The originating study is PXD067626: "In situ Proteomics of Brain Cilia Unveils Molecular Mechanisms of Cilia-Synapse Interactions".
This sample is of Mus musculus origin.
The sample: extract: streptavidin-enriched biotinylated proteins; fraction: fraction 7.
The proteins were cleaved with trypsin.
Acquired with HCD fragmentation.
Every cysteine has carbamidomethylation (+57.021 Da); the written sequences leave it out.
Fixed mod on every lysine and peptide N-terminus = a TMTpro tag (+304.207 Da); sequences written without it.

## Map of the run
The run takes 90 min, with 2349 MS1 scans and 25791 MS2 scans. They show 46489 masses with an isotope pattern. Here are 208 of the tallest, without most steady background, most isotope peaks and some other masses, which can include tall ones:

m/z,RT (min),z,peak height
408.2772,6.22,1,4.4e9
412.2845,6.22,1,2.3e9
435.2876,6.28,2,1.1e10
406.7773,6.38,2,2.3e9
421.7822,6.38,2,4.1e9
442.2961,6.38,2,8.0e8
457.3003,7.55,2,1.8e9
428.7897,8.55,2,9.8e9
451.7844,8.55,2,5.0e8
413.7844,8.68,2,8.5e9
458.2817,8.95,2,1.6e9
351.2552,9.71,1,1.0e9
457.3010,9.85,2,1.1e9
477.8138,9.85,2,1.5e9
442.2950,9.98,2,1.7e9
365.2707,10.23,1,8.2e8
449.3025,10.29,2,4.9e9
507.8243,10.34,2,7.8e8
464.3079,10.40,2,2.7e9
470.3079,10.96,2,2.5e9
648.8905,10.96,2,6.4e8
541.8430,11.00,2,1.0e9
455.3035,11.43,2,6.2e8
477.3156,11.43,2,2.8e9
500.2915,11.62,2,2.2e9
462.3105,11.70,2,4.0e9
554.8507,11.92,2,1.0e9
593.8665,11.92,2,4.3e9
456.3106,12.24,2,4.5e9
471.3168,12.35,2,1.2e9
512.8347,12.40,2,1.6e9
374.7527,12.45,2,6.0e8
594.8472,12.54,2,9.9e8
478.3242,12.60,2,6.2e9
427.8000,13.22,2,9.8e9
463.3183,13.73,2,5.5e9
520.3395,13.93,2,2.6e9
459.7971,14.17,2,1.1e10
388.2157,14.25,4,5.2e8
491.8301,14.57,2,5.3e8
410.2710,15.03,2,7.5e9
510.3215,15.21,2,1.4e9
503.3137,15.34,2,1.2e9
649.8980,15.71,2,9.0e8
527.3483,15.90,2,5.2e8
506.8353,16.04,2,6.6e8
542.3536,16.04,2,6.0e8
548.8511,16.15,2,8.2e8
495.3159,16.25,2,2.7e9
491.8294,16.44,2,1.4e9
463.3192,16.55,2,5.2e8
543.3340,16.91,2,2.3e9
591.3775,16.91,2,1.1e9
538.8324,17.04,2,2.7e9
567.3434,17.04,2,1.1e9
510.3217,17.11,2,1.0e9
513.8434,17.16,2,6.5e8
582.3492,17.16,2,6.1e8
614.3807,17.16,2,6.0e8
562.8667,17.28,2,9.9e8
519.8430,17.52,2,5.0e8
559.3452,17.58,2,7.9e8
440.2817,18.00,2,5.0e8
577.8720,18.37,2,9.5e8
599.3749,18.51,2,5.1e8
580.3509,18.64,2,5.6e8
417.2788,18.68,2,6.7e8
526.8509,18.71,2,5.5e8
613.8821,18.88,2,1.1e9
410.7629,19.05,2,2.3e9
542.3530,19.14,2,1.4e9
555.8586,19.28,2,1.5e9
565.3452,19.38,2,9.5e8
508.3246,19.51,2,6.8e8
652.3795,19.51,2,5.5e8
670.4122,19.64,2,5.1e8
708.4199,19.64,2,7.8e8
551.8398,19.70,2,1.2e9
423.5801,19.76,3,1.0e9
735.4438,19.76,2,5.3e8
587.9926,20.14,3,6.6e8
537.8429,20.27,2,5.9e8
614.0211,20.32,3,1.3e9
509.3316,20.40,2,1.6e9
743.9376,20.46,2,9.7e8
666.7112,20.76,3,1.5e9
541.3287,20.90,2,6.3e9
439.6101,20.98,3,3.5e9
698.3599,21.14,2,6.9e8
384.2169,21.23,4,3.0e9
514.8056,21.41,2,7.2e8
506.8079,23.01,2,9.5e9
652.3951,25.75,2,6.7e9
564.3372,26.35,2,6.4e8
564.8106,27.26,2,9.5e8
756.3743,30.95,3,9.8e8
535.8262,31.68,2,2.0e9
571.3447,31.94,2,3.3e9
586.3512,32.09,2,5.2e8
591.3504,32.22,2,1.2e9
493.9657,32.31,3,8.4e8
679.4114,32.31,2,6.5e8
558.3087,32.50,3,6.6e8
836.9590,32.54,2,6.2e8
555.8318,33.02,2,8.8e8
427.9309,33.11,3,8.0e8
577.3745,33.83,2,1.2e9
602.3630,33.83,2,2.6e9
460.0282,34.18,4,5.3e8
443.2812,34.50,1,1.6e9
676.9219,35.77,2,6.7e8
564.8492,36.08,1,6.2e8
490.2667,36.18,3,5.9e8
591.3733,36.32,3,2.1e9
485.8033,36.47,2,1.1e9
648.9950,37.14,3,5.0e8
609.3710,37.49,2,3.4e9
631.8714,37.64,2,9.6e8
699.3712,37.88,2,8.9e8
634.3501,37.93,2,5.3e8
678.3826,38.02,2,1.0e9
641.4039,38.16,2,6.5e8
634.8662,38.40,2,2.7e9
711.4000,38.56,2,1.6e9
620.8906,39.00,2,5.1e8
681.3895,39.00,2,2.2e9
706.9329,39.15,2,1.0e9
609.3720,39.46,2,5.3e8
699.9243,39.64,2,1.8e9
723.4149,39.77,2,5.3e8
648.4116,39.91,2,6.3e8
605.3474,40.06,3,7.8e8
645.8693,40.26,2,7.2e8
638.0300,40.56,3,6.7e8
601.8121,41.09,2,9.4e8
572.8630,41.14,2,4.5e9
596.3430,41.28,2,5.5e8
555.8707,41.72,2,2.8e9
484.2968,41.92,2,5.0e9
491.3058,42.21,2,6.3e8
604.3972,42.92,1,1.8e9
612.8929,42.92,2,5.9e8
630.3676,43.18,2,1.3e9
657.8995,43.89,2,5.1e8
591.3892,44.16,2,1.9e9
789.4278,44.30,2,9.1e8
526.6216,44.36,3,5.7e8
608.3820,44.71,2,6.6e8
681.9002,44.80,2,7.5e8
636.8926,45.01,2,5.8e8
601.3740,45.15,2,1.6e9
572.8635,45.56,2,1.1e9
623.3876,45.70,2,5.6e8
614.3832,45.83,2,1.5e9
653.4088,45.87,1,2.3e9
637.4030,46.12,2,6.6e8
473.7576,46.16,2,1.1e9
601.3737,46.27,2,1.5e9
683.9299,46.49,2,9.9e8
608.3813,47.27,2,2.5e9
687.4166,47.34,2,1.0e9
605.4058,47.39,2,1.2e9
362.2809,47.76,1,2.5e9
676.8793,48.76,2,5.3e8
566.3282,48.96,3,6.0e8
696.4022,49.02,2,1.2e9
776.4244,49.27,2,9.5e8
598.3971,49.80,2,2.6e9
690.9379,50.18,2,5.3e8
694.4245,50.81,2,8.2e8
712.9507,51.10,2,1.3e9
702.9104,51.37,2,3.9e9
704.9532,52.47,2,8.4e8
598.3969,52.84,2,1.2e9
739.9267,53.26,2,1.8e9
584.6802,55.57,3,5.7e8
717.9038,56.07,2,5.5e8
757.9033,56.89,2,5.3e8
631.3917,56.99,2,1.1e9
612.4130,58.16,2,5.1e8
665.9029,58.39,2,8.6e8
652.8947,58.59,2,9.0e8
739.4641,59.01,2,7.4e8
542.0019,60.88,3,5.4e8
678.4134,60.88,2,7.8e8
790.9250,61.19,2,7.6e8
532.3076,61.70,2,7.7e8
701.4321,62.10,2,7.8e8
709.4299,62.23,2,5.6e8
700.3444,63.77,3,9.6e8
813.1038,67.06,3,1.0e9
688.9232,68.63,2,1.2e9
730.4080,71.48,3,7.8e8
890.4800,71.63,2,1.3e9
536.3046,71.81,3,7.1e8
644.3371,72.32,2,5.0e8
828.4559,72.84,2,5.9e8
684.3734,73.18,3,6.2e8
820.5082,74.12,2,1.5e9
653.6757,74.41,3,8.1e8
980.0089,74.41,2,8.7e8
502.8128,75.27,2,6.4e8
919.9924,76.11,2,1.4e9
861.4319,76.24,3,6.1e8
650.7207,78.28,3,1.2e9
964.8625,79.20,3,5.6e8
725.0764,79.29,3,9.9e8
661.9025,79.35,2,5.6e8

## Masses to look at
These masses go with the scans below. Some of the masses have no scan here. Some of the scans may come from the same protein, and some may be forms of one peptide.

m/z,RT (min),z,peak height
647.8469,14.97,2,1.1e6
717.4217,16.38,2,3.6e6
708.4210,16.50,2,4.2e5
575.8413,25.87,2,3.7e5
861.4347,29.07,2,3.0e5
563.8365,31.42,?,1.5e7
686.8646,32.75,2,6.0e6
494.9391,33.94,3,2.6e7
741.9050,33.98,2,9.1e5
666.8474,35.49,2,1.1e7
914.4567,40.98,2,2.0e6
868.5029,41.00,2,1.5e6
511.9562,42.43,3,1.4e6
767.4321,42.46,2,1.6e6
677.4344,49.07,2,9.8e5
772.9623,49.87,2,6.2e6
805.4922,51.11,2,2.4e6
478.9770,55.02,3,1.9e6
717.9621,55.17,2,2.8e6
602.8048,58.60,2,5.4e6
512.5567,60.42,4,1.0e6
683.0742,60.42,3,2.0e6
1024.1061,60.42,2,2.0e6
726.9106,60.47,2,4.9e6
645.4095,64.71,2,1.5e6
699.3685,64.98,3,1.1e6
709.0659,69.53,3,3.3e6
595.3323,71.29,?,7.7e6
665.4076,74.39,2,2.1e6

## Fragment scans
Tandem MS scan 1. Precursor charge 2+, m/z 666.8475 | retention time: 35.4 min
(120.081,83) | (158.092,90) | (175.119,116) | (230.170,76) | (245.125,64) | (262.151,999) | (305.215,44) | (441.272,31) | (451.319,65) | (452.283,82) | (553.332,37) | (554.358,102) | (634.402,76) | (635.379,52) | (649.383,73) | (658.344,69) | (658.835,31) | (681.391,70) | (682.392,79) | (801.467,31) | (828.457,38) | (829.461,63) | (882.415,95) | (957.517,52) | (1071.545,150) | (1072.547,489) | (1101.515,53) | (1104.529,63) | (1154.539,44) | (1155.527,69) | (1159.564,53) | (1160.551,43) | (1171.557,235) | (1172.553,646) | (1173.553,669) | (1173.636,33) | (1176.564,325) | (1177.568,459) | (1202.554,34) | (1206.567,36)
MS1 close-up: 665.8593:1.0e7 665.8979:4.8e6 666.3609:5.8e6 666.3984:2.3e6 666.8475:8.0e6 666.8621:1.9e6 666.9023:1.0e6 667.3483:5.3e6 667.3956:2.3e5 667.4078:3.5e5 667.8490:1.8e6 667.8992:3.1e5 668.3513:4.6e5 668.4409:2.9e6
Proposed sequence: FTQFQDSR
Conf.: near certain, 99%
Source protein: Gamma-aminobutyric acid type B receptor subunit 2 (Gabbr2, Q80T41)
Interpreted peaks:
120.08 → immonium F
158.09 → y1-NH3
175.12 → y1
245.13 → y2-NH3
262.15 → y2
305.22 → tag ion
452.28 → b1
553.33 → b2
681.39 → b3
828.46 → b4
1071.55 → b6

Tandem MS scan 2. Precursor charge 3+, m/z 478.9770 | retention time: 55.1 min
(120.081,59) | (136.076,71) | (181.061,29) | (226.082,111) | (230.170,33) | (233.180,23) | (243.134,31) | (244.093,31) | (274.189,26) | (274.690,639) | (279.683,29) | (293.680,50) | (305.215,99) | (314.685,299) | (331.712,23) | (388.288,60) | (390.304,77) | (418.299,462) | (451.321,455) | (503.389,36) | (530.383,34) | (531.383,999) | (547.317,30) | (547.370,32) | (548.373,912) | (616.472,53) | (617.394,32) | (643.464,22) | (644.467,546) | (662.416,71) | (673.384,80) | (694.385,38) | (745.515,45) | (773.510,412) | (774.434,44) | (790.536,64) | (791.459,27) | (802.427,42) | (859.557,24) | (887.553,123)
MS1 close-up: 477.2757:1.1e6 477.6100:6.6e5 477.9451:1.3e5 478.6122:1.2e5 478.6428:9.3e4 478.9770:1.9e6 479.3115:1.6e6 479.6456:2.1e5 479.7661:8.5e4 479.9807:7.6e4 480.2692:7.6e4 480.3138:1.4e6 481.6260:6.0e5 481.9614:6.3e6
Proposed sequence: LLLENPK
Conf.: likely, 70%
Could also be: ILIENPK (long shot, 25%)
Leucine and isoleucine cannot be told apart here.
Source protein: Isoleucine--tRNA ligase, cytoplasmic (Iars1, Q8BU30) (or a close relative)
Interpreted peaks, taking the likeliest candidate:
226.08 → EN-H2O internal
243.13 → LE internal
244.09 → EN internal
274.69 → y2 2+
305.22 → tag ion
331.71 → y3 2+
390.30 → a1
418.30 → b1
451.32 → y1
503.39 → a2
531.38 → b2
548.37 → y2
616.47 → a3
644.47 → b3
662.42 → y3
745.52 → a4
773.51 → b4
774.43 → y4-NH3
791.46 → y4
859.56 → a5
887.55 → b5

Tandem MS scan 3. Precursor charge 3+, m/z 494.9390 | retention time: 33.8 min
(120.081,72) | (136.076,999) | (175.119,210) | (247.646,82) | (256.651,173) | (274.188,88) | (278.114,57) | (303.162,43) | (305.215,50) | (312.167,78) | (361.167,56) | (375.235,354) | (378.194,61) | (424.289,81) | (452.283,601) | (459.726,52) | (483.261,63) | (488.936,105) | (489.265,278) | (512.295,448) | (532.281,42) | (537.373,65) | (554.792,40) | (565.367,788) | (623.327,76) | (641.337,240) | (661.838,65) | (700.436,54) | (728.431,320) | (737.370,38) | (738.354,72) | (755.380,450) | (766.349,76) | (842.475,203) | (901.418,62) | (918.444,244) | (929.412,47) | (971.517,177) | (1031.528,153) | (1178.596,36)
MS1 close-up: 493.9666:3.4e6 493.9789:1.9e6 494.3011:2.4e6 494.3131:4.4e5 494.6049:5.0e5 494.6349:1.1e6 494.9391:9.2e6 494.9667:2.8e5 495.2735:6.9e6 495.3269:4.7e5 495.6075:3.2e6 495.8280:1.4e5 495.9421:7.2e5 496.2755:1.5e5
Proposed sequence: FLYNEHTVR
Conf.: near certain, 99%
Source protein: Isoleucine--tRNA ligase, cytoplasmic (Iars1, Q8BU30)
Interpreted peaks:
120.08 → immonium F
136.08 → immonium Y
175.12 → y1
247.65 → y4-H2O 2+
256.65 → y4 2+
274.19 → y2
278.11 → YN internal
305.22 → tag ion
312.17 → y5-H2O 2+
375.24 → y3
378.19 → y6 2+
424.29 → a1
452.28 → b1
459.73 → y7 2+
488.94 → prec-H2O 3+
489.27 → prec-NH3 3+
512.30 → y4
537.37 → a2
554.79 → b6 2+
565.37 → b2
623.33 → y5-H2O
641.34 → y5
700.44 → a3
728.43 → b3
737.37 → y6-H2O
738.35 → y6-NH3
755.38 → y6
842.48 → b4
901.42 → y7-NH3
918.44 → y7
971.52 → b5
1031.53 → y8

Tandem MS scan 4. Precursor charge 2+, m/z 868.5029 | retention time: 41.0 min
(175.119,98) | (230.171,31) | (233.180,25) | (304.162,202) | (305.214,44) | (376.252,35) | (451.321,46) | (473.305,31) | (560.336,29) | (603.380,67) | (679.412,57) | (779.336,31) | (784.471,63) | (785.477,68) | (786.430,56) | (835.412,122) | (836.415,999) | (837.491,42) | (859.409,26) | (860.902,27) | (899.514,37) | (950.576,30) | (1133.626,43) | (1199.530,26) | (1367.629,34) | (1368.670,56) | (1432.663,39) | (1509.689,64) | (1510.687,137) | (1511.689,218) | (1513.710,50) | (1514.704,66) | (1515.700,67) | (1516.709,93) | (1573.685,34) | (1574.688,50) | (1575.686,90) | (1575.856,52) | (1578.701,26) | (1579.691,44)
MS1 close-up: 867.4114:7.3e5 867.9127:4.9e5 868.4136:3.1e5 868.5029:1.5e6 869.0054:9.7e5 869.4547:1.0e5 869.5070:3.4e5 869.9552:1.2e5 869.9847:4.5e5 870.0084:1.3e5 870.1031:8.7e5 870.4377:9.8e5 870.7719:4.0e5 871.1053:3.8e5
Proposed sequence: ALNPHIGYDK
Conf.: likely, 80%
Could also be: something unlisted (long shot, 20%)
Source protein: Fumarate hydratase, mitochondrial (Fh, P97807), if the peptide is right
Interpreted peaks:
305.21 → tag ion
376.25 → b1
451.32 → y1
603.38 → b3
786.43 → y4
837.49 → b5
899.51 → y5
950.58 → b6
1133.63 → y7

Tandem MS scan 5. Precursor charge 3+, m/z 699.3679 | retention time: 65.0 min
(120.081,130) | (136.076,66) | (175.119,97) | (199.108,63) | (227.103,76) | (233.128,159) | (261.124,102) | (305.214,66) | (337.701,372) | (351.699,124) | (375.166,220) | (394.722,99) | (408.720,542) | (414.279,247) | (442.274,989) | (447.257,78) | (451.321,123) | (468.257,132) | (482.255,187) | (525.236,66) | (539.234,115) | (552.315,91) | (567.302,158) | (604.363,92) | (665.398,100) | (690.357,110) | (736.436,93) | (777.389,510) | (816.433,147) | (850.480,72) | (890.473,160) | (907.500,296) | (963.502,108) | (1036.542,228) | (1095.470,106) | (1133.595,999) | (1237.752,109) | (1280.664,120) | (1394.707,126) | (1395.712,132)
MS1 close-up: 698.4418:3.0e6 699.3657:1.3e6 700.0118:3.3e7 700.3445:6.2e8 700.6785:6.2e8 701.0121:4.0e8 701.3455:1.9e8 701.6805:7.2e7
Proposed sequence: HPYNFPEGNALTYIR
Conf.: near certain, 99%
Source protein: Polypeptide N-acetylgalactosaminyltransferase 16 (Galnt16, Q9JJ61)
Interpreted peaks:
120.08 → immonium F
136.08 → immonium Y
175.12 → y1
199.11 → PE-CO internal
227.10 → PE internal
233.13 → PY-CO internal
261.12 → PY internal
305.21 → tag ion
351.70 → b3 2+
375.17 → PYN internal
408.72 → b4 2+
414.28 → a1
442.27 → b1
482.26 → b5 2+
552.32 → y4
567.30 → y10 2+
665.40 → y5
736.44 → y6
816.43 → b4
850.48 → y7
890.47 → y8-NH3
907.50 → y8
963.50 → b5
1036.54 → y9
1133.60 → y10
1280.66 → y11
1394.71 → y12
1395.71 → y12 M+1

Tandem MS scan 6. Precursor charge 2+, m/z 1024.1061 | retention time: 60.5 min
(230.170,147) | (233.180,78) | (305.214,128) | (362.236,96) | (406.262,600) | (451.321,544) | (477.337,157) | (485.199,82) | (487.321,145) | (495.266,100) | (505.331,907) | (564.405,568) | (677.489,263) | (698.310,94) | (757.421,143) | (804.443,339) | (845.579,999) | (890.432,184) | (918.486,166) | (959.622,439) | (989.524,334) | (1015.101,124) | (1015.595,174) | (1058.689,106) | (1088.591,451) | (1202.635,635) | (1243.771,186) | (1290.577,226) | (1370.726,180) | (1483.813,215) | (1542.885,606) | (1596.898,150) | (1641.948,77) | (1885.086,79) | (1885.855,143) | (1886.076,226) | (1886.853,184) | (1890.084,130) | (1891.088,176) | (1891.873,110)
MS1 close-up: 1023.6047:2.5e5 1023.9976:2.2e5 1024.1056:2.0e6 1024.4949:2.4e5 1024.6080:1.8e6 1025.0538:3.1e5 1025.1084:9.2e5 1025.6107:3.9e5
Proposed sequence: TVPSDNAVNPAILK
Conf.: near certain, 99%
Source protein: Gamma-aminobutyric acid type B receptor subunit 2 (Gabbr2, Q80T41)
Interpreted peaks:
305.21 → tag ion
406.26 → b1
451.32 → y1
477.34 → a2
485.20 → PSDNA internal
487.32 → b2-H2O
505.33 → b2
564.41 → y2
677.49 → y3
804.44 → b5
845.58 → y5
918.49 → b6
959.62 → y6
989.52 → b7
1015.10 → prec-H2O 2+
1015.60 → prec-NH3 2+
1058.69 → y7
1088.59 → b8
1202.64 → b9
1243.77 → y9
1370.73 → b11
1483.81 → b12
1542.89 → y12
1596.90 → b13
1641.95 → y13

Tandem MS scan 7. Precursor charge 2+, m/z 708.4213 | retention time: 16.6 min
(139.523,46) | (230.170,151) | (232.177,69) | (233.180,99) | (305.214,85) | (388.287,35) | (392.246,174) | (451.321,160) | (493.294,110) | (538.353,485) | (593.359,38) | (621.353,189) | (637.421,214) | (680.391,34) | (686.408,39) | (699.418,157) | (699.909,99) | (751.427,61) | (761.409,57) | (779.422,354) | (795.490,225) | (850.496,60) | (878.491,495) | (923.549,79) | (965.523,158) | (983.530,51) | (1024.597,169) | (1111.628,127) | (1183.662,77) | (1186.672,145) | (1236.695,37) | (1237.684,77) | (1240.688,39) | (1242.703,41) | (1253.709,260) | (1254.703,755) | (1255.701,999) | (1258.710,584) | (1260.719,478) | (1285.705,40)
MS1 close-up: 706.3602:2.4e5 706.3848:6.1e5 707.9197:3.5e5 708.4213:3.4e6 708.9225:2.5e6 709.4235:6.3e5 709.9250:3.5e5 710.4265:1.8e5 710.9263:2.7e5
Proposed sequence: STQSAVSK
Conf.: near certain, 99%
Source protein: NADH dehydrogenase [ubiquinone] iron-sulfur protein 7, mitochondrial (Ndufs7, Q9DC70)
Interpreted peaks:
305.21 → tag ion
392.25 → b1
451.32 → y1
493.29 → b2
538.35 → y2
593.36 → a3
621.35 → b3
637.42 → y3
699.42 → prec-H2O 2+
699.91 → prec-NH3 2+
751.43 → a5
761.41 → b5-H2O
779.42 → b5
795.49 → y5
850.50 → a6
878.49 → b6
923.55 → y6
965.52 → b7
1024.60 → y7

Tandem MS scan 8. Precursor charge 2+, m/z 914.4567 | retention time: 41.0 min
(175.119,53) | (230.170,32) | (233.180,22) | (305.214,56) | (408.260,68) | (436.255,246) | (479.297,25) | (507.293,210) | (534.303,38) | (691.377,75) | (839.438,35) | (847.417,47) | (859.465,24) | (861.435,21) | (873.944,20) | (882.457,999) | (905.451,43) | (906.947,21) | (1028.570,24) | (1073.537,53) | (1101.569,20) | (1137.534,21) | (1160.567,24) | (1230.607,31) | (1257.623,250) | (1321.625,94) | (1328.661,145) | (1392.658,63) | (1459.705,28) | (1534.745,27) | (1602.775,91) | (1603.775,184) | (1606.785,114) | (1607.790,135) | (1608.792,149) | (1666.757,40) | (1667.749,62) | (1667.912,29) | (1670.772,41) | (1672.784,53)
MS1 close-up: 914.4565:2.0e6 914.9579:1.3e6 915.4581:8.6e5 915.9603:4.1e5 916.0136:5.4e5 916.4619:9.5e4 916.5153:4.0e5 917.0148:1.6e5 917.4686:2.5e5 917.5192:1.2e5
Proposed sequence: MAPSPANGAEM(ox)LYR
Conf.: near certain, 99%
Source protein: Receptor expression-enhancing protein (Reep5, G3X8R0)
Interpreted peaks:
175.12 → y1
305.21 → tag ion
408.26 → a1
436.26 → b1
479.30 → a2
507.29 → b2
534.30 → y4-CH4SO
691.38 → b4
859.47 → b6
882.46 → prec-CH4SO 2+
905.45 → prec-H2O 2+
1073.54 → y10-CH4SO
1101.57 → b9
1137.53 → y10
1160.57 → y11-CH4SO
1230.61 → b10
1257.62 → y12-CH4SO
1321.63 → y12
1328.66 → y13-CH4SO
1392.66 → y13

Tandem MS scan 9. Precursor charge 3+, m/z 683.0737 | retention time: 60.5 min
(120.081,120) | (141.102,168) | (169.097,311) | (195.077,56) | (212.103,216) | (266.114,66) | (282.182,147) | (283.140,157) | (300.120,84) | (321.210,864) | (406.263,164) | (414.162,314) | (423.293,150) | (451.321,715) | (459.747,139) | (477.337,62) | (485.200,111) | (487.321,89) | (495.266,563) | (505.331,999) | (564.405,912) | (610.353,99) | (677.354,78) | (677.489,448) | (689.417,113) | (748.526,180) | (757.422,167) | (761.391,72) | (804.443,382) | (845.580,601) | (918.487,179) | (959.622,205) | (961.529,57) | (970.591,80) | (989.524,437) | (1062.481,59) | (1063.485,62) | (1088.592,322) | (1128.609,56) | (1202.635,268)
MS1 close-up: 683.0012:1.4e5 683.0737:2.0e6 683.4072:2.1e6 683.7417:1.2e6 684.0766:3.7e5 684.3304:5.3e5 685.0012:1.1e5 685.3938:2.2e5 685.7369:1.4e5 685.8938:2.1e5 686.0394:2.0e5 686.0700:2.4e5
Same neutral mass as scan 6, in a different charge state and at about the same time. The peaks in common include that scan's b7, b8, b9, y1, y2, y3, y5 and y6.
Proposed sequence: TVPSDNAVNPAILK
Conf.: near certain, 99%
Source protein: Gamma-aminobutyric acid type B receptor subunit 2 (Gabbr2, Q80T41)
Interpreted peaks:
141.10 → PA-CO internal
169.10 → PA internal
212.10 → NP internal
282.18 → PAI internal
283.14 → NPA internal
300.12 → PSD internal
406.26 → b1
414.16 → PSDN internal
423.29 → y5 2+
451.32 → y1
477.34 → a2
485.20 → PSDNA internal
487.32 → b2-H2O
505.33 → b2
564.41 → y2
677.49 → y3
689.42 → b4
748.53 → y4
804.44 → b5
845.58 → y5
918.49 → b6
959.62 → y6
961.53 → a7
989.52 → b7
1088.59 → b8
1202.64 → b9

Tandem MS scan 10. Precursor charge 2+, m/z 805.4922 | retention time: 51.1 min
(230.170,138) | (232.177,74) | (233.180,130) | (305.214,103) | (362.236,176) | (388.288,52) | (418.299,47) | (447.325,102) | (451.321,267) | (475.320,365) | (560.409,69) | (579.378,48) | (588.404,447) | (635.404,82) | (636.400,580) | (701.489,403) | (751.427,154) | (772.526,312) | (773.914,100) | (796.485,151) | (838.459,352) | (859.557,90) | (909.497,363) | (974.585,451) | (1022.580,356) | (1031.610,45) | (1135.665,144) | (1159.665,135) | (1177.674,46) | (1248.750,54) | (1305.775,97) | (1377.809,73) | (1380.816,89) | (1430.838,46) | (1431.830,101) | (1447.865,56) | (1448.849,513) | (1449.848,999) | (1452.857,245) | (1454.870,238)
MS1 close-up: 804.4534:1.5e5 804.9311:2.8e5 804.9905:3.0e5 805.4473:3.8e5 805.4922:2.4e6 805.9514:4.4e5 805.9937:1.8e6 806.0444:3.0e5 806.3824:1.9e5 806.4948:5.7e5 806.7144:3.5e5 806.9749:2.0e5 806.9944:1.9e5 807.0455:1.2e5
Proposed sequence: GLILASDGQK
Conf.: near certain, 99%
Source protein: Isoleucine--tRNA ligase, cytoplasmic (Iars1, Q8BU30)
Interpreted peaks:
305.21 → tag ion
362.24 → b1
447.33 → a2
451.32 → y1
475.32 → b2
560.41 → a3
579.38 → y2
588.40 → b3
636.40 → y3
701.49 → b4
751.43 → y4
772.53 → b5
796.49 → prec-H2O 2+
838.46 → y5
859.56 → b6
909.50 → y6
974.59 → b7
1022.58 → y7
1031.61 → b8
1135.67 → y8
1159.67 → b9
1248.75 → y9

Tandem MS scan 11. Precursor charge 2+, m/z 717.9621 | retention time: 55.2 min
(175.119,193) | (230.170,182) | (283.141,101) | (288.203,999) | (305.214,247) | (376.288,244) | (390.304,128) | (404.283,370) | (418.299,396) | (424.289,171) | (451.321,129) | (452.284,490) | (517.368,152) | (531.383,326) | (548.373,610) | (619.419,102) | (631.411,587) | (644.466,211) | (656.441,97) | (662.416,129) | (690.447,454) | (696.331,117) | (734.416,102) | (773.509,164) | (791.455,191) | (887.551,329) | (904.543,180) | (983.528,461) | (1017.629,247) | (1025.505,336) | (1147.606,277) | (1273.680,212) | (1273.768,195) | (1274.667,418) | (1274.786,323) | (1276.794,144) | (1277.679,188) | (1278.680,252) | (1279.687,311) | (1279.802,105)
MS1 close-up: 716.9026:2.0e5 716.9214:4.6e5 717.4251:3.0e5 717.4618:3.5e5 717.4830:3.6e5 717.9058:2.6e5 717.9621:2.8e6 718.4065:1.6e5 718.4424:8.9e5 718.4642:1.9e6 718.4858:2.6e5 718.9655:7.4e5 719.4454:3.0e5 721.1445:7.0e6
Proposed sequence: LLLENPK
Conf.: likely, 70%
Could also be: ILIENPK (long shot, 25%)
Leucine and isoleucine cannot be told apart here.
Source protein: Isoleucine--tRNA ligase, cytoplasmic (Iars1, Q8BU30) (or a close relative)
Interpreted peaks, taking the likeliest candidate:
305.21 → tag ion
390.30 → a1
418.30 → b1
451.32 → y1
531.38 → b2
548.37 → y2
644.47 → b3
662.42 → y3
773.51 → b4
791.46 → y4
887.55 → b5
904.54 → y5
1017.63 → y6

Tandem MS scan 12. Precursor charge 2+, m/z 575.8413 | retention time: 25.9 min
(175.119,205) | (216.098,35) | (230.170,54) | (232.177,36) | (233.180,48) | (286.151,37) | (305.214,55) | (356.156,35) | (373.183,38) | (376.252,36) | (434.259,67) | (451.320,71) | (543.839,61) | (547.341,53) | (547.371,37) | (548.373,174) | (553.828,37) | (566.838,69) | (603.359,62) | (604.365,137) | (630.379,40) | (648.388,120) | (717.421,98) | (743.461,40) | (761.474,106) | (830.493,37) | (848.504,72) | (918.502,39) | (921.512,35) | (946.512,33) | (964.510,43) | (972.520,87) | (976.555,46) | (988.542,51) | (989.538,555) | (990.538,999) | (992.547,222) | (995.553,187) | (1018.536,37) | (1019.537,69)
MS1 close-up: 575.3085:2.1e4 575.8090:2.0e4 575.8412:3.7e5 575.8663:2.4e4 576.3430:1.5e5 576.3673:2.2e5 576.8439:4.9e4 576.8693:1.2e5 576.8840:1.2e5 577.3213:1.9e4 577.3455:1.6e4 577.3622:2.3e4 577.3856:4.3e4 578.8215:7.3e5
Proposed sequence: ELTLSQR
Conf.: near certain, 99%
Source protein: Disheveled-associated activator of morphogenesis 2 (Daam2, Q80U19)
Interpreted peaks:
175.12 → y1
286.15 → y2-NH3
305.21 → tag ion
373.18 → y3-NH3
434.26 → b1
547.34 → b2
566.84 → prec-H2O 2+
630.38 → b3-H2O
648.39 → b3
717.42 → y6
743.46 → b4-H2O
761.47 → b4
830.49 → b5-H2O
848.50 → b5
976.56 → b6

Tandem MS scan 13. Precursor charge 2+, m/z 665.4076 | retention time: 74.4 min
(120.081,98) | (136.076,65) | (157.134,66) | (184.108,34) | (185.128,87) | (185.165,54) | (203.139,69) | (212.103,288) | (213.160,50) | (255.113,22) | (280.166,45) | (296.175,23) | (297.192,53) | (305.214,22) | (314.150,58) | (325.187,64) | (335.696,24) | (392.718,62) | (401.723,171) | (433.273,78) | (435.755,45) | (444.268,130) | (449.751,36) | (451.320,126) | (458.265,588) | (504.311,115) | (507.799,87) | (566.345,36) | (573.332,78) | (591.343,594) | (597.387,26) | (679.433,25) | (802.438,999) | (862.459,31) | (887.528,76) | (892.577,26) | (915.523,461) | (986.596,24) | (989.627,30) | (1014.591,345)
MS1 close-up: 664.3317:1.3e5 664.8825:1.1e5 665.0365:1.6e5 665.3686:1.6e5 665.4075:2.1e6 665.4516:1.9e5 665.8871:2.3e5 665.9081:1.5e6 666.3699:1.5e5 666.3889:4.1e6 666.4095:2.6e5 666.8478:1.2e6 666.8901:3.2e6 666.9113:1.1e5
Proposed sequence: QASPNIVIAL
Conf.: near certain, 99%
Source protein: Ras-related protein Rab-5C (Rab5c, P35278) (or a close relative)
Interpreted peaks:
184.11 → PN-CO internal
185.13 → y2-H2O
185.17 → IV-CO internal
203.14 → y2
212.10 → PN internal
213.16 → IV internal
305.21 → tag ion
325.19 → PNI internal
433.27 → b1
504.31 → b2
573.33 → b3-H2O
591.34 → b3
802.44 → b5
887.53 → a6
915.52 → b6
986.60 → a7
1014.59 → b7

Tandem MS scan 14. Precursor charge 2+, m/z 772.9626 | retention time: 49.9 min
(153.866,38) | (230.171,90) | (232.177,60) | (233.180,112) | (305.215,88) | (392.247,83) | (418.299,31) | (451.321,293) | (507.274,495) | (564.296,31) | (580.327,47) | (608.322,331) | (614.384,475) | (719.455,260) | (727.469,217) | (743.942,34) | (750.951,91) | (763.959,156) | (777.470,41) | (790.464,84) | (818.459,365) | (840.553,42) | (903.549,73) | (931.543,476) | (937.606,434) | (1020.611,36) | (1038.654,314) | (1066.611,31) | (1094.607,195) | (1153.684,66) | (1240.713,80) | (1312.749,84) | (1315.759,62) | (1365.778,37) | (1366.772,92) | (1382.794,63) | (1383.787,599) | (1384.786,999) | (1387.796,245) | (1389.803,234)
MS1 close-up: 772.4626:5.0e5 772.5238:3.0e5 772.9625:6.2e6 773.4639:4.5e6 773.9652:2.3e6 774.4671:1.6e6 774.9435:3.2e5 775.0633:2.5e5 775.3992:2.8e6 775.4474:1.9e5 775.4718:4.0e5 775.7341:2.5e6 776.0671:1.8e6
Proposed sequence: SDTPLIYK
Conf.: near certain, 99%
Source protein: Isoleucine--tRNA ligase, cytoplasmic (Iars1, Q8BU30)
Interpreted peaks:
305.22 → tag ion
392.25 → b1
451.32 → y1
507.27 → b2
580.33 → a3
608.32 → b3
614.38 → y2
727.47 → y3
763.96 → prec-H2O 2+
790.46 → a5
818.46 → b5
840.55 → y4
903.55 → a6
931.54 → b6
937.61 → y5
1038.65 → y6
1066.61 → a7
1094.61 → b7
1153.68 → y7

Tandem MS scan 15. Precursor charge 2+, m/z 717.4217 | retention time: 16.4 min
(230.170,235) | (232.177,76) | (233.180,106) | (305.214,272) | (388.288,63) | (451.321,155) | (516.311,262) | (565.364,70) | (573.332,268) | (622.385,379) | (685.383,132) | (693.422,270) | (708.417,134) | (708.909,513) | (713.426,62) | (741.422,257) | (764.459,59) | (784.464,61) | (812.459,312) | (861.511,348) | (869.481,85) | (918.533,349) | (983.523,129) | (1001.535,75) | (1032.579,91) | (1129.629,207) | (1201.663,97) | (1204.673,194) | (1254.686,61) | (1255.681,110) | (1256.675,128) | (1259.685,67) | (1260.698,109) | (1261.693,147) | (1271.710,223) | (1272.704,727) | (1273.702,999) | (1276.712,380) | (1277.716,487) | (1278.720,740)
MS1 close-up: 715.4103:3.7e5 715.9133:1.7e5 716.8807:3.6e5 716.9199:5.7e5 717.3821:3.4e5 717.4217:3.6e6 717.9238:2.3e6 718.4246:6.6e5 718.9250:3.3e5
Proposed sequence: PNGPAAGNK
Conf.: near certain, 99%
Source protein: Ras-related protein Rab-5C (Rab5c, P35278)
Interpreted peaks:
305.21 → tag ion
451.32 → y1
516.31 → b2
565.36 → y2
573.33 → b3
622.39 → y3
693.42 → y4
708.42 → prec-H2O 2+
708.91 → prec-NH3 2+
713.43 → a5
741.42 → b5
764.46 → y5
784.46 → a6
812.46 → b6
861.51 → y6
869.48 → b7
918.53 → y7
983.52 → b8
1032.58 → y8

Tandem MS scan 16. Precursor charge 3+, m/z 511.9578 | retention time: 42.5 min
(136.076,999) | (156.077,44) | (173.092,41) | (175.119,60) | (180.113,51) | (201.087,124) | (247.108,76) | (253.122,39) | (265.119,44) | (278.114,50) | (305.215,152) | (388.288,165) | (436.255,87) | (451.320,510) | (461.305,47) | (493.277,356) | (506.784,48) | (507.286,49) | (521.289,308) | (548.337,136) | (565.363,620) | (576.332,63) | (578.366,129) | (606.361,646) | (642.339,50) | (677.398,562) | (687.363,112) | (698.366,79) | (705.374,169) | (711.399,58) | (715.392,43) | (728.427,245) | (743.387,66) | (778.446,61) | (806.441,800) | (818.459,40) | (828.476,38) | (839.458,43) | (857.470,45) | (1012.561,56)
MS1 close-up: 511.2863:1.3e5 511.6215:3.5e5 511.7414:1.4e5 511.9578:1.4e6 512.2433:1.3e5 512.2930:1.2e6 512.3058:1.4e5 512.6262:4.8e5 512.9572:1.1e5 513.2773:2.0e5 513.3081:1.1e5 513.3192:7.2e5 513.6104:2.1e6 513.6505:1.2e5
Proposed sequence: MGIAEYNK
Conf.: near certain, 99%
Source protein: Isoleucine--tRNA ligase, cytoplasmic (Iars1, Q8BU30)
Interpreted peaks:
136.08 → immonium Y
173.09 → AE-CO internal
201.09 → AE internal
278.11 → YN internal
305.22 → tag ion
436.26 → b1
451.32 → y1
493.28 → b2
548.34 → y2-NH3
565.36 → y2
578.37 → a3
606.36 → b3
677.40 → b4
711.40 → y3-NH3
728.43 → y3
778.45 → a5
806.44 → b5
839.46 → y4-H2O
857.47 → y4

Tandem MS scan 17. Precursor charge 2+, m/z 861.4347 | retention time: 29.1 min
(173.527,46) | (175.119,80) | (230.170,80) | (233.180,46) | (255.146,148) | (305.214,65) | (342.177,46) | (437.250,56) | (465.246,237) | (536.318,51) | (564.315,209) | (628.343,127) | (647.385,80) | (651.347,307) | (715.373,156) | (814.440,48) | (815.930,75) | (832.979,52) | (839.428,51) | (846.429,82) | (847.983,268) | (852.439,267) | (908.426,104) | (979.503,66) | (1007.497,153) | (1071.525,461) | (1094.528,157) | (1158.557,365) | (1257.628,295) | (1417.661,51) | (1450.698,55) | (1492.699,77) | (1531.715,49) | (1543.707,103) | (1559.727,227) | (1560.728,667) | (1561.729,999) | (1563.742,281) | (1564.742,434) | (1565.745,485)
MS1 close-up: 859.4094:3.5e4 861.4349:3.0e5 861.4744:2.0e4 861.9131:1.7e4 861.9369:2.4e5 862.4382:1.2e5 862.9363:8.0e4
Proposed sequence: CVSPCVSPTASPR
Conf.: near certain, 99%
Source protein: Gamma-aminobutyric acid type B receptor subunit 2 (Gabbr2, Q80T41)
Interpreted peaks:
175.12 → y1
255.15 → y2-NH3
305.21 → tag ion
342.18 → y3-NH3
437.25 → a1
465.25 → b1
536.32 → a2
564.32 → b2
628.34 → y6
651.35 → b3
715.37 → y7
814.44 → y8
908.43 → b5
979.50 → a6
1007.50 → b6
1071.53 → y10
1094.53 → b7
1158.56 → y11
1257.63 → y12
1450.70 → b11

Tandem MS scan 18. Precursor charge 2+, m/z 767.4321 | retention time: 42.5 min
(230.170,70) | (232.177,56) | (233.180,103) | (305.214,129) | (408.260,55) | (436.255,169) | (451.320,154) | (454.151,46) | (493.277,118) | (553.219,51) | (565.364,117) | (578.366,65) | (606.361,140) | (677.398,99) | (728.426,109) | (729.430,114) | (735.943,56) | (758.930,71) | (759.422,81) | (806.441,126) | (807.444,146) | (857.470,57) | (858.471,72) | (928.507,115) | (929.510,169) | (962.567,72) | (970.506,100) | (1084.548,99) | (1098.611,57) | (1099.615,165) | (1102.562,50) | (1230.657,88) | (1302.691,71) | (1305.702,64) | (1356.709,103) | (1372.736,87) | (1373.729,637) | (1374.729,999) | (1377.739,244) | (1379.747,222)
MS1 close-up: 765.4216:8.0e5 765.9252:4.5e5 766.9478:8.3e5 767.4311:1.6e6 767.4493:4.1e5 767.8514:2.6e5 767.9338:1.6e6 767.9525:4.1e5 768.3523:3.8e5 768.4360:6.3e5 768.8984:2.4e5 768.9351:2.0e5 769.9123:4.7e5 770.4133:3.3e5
Same neutral mass as scan 16, at another charge and at about the same time. Recurring here: scan 16's b2, b3, b4, b5, y1, y2, y3 and y4.
Proposed sequence: MGIAEYNK
Conf.: near certain, 99%
Source protein: Isoleucine--tRNA ligase, cytoplasmic (Iars1, Q8BU30)
Interpreted peaks:
305.21 → tag ion
408.26 → a1
436.26 → b1
451.32 → y1
493.28 → b2
565.36 → y2
578.37 → a3
606.36 → b3
677.40 → b4
728.43 → y3
806.44 → b5
857.47 → y4
928.51 → y5
1098.61 → y7

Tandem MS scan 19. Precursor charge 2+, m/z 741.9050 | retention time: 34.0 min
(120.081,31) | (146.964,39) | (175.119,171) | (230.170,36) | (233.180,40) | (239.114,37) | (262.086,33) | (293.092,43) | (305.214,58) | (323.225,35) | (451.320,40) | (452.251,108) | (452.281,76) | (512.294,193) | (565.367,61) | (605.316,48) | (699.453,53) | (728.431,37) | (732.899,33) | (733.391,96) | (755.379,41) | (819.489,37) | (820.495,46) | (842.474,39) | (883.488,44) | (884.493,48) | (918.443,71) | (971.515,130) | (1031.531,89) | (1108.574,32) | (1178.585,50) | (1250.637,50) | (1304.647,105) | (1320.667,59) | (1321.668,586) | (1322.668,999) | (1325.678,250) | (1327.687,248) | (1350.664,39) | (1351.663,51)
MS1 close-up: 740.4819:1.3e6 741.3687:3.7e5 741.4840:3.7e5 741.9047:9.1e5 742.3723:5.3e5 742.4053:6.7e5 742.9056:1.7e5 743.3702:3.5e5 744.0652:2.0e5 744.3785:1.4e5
The same neutral mass as scan 3, at another charge and at about the same time. Recurring here: scan 3's b3, b4, b5, y1, y4, y6, y7 and y8.
Proposed sequence: FLYNEHTVR
Conf.: near certain, 99%
Source protein: Isoleucine--tRNA ligase, cytoplasmic (Iars1, Q8BU30)
Interpreted peaks:
120.08 → immonium F
175.12 → y1
305.21 → tag ion
452.28 → b1
512.29 → y4
565.37 → b2
605.32 → b7 2+
728.43 → b3
732.90 → prec-H2O 2+
733.39 → prec-NH3 2+
755.38 → y6
842.47 → b4
918.44 → y7
971.52 → b5
1031.53 → y8
1108.57 → b6

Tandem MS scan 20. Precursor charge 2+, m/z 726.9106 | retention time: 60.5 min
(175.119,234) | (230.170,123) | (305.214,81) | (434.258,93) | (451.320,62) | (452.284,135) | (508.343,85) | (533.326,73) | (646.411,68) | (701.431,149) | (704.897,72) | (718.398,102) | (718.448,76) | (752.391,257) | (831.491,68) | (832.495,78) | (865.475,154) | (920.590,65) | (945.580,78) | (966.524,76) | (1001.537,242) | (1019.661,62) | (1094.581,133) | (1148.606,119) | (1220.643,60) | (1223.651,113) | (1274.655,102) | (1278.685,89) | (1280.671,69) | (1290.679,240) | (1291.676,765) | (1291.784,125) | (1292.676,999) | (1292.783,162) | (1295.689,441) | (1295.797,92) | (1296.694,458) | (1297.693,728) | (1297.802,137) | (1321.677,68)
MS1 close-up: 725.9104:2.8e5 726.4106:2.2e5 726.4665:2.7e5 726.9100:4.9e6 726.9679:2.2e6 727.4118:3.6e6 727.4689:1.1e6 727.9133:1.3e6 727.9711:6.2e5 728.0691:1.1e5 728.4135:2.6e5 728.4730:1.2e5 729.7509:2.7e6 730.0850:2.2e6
Proposed sequence: FGNEITQLAR
Conf.: near certain, 99%
Source protein: Nuclear protein localization protein 4 homolog (Nploc4, P60670)
Interpreted peaks:
175.12 → y1
305.21 → tag ion
452.28 → b1
701.43 → y6
718.40 → prec-NH3 2+
752.39 → b4
865.48 → b5
966.52 → b6
1001.54 → y9
1094.58 → b7

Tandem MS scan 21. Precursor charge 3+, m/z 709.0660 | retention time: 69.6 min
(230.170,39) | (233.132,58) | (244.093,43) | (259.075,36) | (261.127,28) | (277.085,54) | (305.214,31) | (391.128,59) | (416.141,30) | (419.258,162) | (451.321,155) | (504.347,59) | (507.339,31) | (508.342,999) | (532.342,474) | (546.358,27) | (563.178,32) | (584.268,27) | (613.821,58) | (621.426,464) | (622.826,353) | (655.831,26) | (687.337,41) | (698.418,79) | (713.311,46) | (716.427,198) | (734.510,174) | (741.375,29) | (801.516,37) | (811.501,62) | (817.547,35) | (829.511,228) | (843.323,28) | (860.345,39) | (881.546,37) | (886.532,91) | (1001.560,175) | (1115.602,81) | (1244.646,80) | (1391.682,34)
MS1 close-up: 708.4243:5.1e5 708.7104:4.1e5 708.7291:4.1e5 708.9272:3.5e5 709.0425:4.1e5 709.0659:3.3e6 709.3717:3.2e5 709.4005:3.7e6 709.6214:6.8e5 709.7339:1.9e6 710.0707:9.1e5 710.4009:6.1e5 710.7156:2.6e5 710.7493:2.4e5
Proposed sequence: NLPSLGDNEM(ox)LIGK
Conf.: near certain, 99%
Source protein: Solute carrier family 7 member 14 (Slc7a14, Q8BXR1)
Interpreted peaks:
233.13 → M(ox)L-CO internal
244.09 → NE internal
259.08 → EM(ox)-H2O internal
261.13 → M(ox)L internal
277.09 → EM(ox) internal
305.21 → tag ion
391.13 → NEM(ox) internal
416.14 → GDNE internal
419.26 → b1
451.32 → y1
504.35 → a2
508.34 → y2
532.34 → b2
584.27 → PSLGDN internal
621.43 → y3
698.42 → b4-H2O
716.43 → b4
734.51 → y4
801.52 → a5
811.50 → b5-H2O
817.55 → y5-CH4SO
829.51 → b5
881.55 → y5
886.53 → b6
1001.56 → b7
1115.60 → b8
1244.65 → b9
1391.68 → b10

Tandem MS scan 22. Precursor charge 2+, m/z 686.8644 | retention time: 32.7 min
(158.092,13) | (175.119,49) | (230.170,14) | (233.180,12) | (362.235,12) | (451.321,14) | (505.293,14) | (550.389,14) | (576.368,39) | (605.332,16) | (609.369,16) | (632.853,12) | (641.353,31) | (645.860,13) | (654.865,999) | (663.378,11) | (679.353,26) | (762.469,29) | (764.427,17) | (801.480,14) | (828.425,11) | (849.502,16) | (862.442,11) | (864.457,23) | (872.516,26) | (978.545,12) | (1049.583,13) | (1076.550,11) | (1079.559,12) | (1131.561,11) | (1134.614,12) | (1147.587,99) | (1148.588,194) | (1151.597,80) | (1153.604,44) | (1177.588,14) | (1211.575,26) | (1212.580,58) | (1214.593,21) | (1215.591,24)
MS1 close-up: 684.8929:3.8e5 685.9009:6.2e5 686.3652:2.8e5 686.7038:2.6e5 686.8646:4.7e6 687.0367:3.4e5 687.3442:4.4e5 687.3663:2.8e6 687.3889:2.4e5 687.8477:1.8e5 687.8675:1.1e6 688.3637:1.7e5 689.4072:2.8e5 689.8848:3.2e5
Proposed sequence: GM(ox)AFTLQER
Conf.: very likely, 90%
Source protein: NAD-dependent malic enzyme, mitochondrial (Me2, Q99KE1)
Interpreted peaks:
158.09 → y1-NH3
175.12 → y1
362.24 → b1
654.87 → prec-CH4SO 2+
663.38 → b4-CH4SO
764.43 → b5-CH4SO
828.43 → b5
864.46 → y7
1134.61 → b8-CH4SO

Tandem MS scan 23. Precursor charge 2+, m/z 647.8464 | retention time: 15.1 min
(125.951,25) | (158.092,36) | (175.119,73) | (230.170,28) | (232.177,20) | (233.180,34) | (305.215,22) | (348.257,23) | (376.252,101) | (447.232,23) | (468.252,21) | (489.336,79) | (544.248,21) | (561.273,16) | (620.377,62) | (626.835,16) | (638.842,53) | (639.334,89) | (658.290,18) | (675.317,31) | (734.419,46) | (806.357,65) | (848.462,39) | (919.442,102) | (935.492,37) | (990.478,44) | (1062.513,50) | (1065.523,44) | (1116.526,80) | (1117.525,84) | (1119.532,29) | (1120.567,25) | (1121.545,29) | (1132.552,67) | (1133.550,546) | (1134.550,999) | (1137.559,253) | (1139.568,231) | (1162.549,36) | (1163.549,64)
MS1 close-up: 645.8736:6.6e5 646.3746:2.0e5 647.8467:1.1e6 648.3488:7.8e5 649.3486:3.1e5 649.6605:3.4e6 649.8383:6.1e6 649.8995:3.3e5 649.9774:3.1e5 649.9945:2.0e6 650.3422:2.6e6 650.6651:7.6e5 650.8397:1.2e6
Proposed sequence: ALMNNSQGR
Conf.: near certain, 99%
Source protein: Disheveled-associated activator of morphogenesis 2 (Daam2, Q80U19) (or a close relative)
Interpreted peaks:
158.09 → y1-NH3
175.12 → y1
305.22 → tag ion
348.26 → a1
376.25 → b1
447.23 → y4
489.34 → b2
544.25 → y5-NH3
561.27 → y5
620.38 → b3
638.84 → prec-H2O 2+
639.33 → prec-NH3 2+
658.29 → y6-NH3
675.32 → y6
734.42 → b4
806.36 → y7
848.46 → b5
919.44 → y8
935.49 → b6
1120.57 → b8

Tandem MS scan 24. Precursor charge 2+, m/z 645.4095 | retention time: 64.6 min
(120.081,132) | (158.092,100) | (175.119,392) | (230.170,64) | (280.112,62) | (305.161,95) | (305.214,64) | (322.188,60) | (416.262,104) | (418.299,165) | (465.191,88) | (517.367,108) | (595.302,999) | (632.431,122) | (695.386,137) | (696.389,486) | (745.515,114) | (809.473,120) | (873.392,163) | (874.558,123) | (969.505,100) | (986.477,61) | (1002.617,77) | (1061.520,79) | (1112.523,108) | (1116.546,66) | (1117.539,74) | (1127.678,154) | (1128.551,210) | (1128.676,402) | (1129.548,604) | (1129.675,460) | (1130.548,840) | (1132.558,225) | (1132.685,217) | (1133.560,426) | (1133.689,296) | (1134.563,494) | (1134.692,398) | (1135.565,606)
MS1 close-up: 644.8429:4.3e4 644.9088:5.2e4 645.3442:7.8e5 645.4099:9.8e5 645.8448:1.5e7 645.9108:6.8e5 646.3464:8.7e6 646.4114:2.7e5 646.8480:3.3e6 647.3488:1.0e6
Proposed sequence: TIILEQLR
Conf.: very likely, 90%
Source protein: Gamma-aminobutyric acid type B receptor subunit 2 (Gabbr2, Q80T41)
Interpreted peaks:
158.09 → y1-NH3
175.12 → y1
305.21 → tag ion
416.26 → y3
632.43 → b3
745.52 → b4
874.56 → b5
1002.62 → b6

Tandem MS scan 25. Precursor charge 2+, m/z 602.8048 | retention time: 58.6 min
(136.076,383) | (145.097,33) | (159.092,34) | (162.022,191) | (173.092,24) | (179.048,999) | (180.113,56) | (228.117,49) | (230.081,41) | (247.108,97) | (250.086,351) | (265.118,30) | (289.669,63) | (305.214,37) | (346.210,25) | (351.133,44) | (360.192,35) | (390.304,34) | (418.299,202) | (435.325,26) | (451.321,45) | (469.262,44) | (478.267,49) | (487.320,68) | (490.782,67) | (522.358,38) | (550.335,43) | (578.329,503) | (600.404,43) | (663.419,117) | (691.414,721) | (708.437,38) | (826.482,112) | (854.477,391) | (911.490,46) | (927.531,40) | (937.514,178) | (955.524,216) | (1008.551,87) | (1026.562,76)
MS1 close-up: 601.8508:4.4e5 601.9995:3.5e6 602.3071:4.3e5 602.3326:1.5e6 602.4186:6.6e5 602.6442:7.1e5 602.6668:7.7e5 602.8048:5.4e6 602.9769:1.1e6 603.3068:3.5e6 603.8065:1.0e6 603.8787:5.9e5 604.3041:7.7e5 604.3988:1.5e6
Proposed sequence: LCLYTAC
Conf.: near certain, 99%
Source protein: NAD-dependent malic enzyme, mitochondrial (Me2, Q99KE1)
Interpreted peaks:
136.08 → immonium Y
145.10 → TA-CO internal
173.09 → TA internal
179.05 → y1
247.11 → YT-H2O internal
250.09 → y2
265.12 → YT internal
305.21 → tag ion
351.13 → y3
390.30 → a1
418.30 → b1
550.34 → a2
578.33 → b2
663.42 → a3
691.41 → b3
826.48 → a4
854.48 → b4
927.53 → a5
937.51 → b5-H2O
955.52 → b5
1008.55 → b6-H2O
1026.56 → b6

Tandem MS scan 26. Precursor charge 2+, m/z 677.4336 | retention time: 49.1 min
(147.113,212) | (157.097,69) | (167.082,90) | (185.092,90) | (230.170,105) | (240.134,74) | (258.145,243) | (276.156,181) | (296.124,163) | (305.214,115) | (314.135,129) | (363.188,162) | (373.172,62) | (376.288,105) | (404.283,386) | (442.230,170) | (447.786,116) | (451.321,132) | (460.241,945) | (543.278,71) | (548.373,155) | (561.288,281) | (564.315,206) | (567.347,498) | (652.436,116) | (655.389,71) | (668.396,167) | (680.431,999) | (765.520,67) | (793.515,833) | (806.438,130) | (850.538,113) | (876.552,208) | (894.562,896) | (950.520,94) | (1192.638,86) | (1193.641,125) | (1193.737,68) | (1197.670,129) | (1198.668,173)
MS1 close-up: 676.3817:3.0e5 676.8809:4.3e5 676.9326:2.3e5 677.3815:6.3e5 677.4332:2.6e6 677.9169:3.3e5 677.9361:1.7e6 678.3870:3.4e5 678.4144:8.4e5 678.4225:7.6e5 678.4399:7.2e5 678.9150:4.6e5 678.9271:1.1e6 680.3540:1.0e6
Proposed sequence: EALATLK
Conf.: toss-up, 50%
Could also be: something unlisted (toss-up, 50%)
Interpreted peaks:
305.21 → tag ion
451.32 → y1

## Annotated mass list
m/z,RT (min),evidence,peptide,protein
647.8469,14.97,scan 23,ALMNNSQGR,Daam2 (or a close relative)
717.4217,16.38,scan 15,PNGPAAGNK,Rab5c
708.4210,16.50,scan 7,STQSAVSK,Ndufs7
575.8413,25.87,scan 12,ELTLSQR,Daam2
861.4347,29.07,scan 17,CVSPCVSPTASPR,Gabbr2
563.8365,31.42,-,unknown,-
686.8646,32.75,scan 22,GM(ox)AFTLQER,Me2
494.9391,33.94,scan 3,FLYNEHTVR,Iars1
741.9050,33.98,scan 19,FLYNEHTVR,Iars1
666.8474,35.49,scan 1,FTQFQDSR,Gabbr2
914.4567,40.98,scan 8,MAPSPANGAEM(ox)LYR,Reep5
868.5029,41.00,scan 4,ALNPHIGYDK (uncertain),"Fh, if the peptide is right"
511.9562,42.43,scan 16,MGIAEYNK,Iars1
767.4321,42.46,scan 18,MGIAEYNK,Iars1
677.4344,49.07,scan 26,EALATLK (uncertain),-
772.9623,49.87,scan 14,SDTPLIYK,Iars1
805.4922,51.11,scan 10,GLILASDGQK,Iars1
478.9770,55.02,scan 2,LLLENPK (I or L uncertain),Iars1 (or a close relative)
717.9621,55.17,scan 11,LLLENPK (I or L uncertain),Iars1 (or a close relative)
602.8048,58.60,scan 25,LCLYTAC,Me2
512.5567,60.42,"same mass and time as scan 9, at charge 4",TVPSDNAVNPAILK,Gabbr2
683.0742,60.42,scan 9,TVPSDNAVNPAILK,Gabbr2
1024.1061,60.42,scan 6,TVPSDNAVNPAILK,Gabbr2
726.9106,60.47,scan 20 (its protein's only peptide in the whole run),FGNEITQLAR,Nploc4 (rests on one peptide)
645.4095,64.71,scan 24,TIILEQLR,Gabbr2
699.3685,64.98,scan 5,HPYNFPEGNALTYIR,Galnt16
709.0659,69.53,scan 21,NLPSLGDNEM(ox)LIGK,Slc7a14
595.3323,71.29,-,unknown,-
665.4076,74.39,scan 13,QASPNIVIAL,Rab5c (or a close relative)

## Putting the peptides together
- Scans 1, 6, 9, 17 and 24: 4 peptides of Gamma-aminobutyric acid type B receptor subunit 2 (Gabbr2, Q80T41). These scans cover residues 174-187, 427-434, 467-474 and 913-925 of its 940 residues.
- Scans 2, 3, 10, 11, 14, 16, 18 and 19: 5 peptides of Isoleucine--tRNA ligase, cytoplasmic (Iars1, Q8BU30). These scans cover residues 111-118, 403-410, 591-600, 678-686 and 1098-1104 of its 1262 residues. 1 of the peptides could also come from a close relative.
- Scans 12 and 23: 2 peptides of Disheveled-associated activator of morphogenesis 2 (Daam2, Q80U19). These scans cover residues 183-191 and 836-842 of its 1115 residues. 1 of the peptides could also come from a close relative.
- Scans 13 and 15: 2 peptides of Ras-related protein Rab-5C (Rab5c, P35278). These scans cover residues 10-18 and 122-131 of its 216 residues. 1 of the peptides could also come from a close relative.
- Scans 22 and 25: 2 peptides of NAD-dependent malic enzyme, mitochondrial (Me2, Q99KE1). These scans cover residues 37-45 and 184-190 of its 589 residues.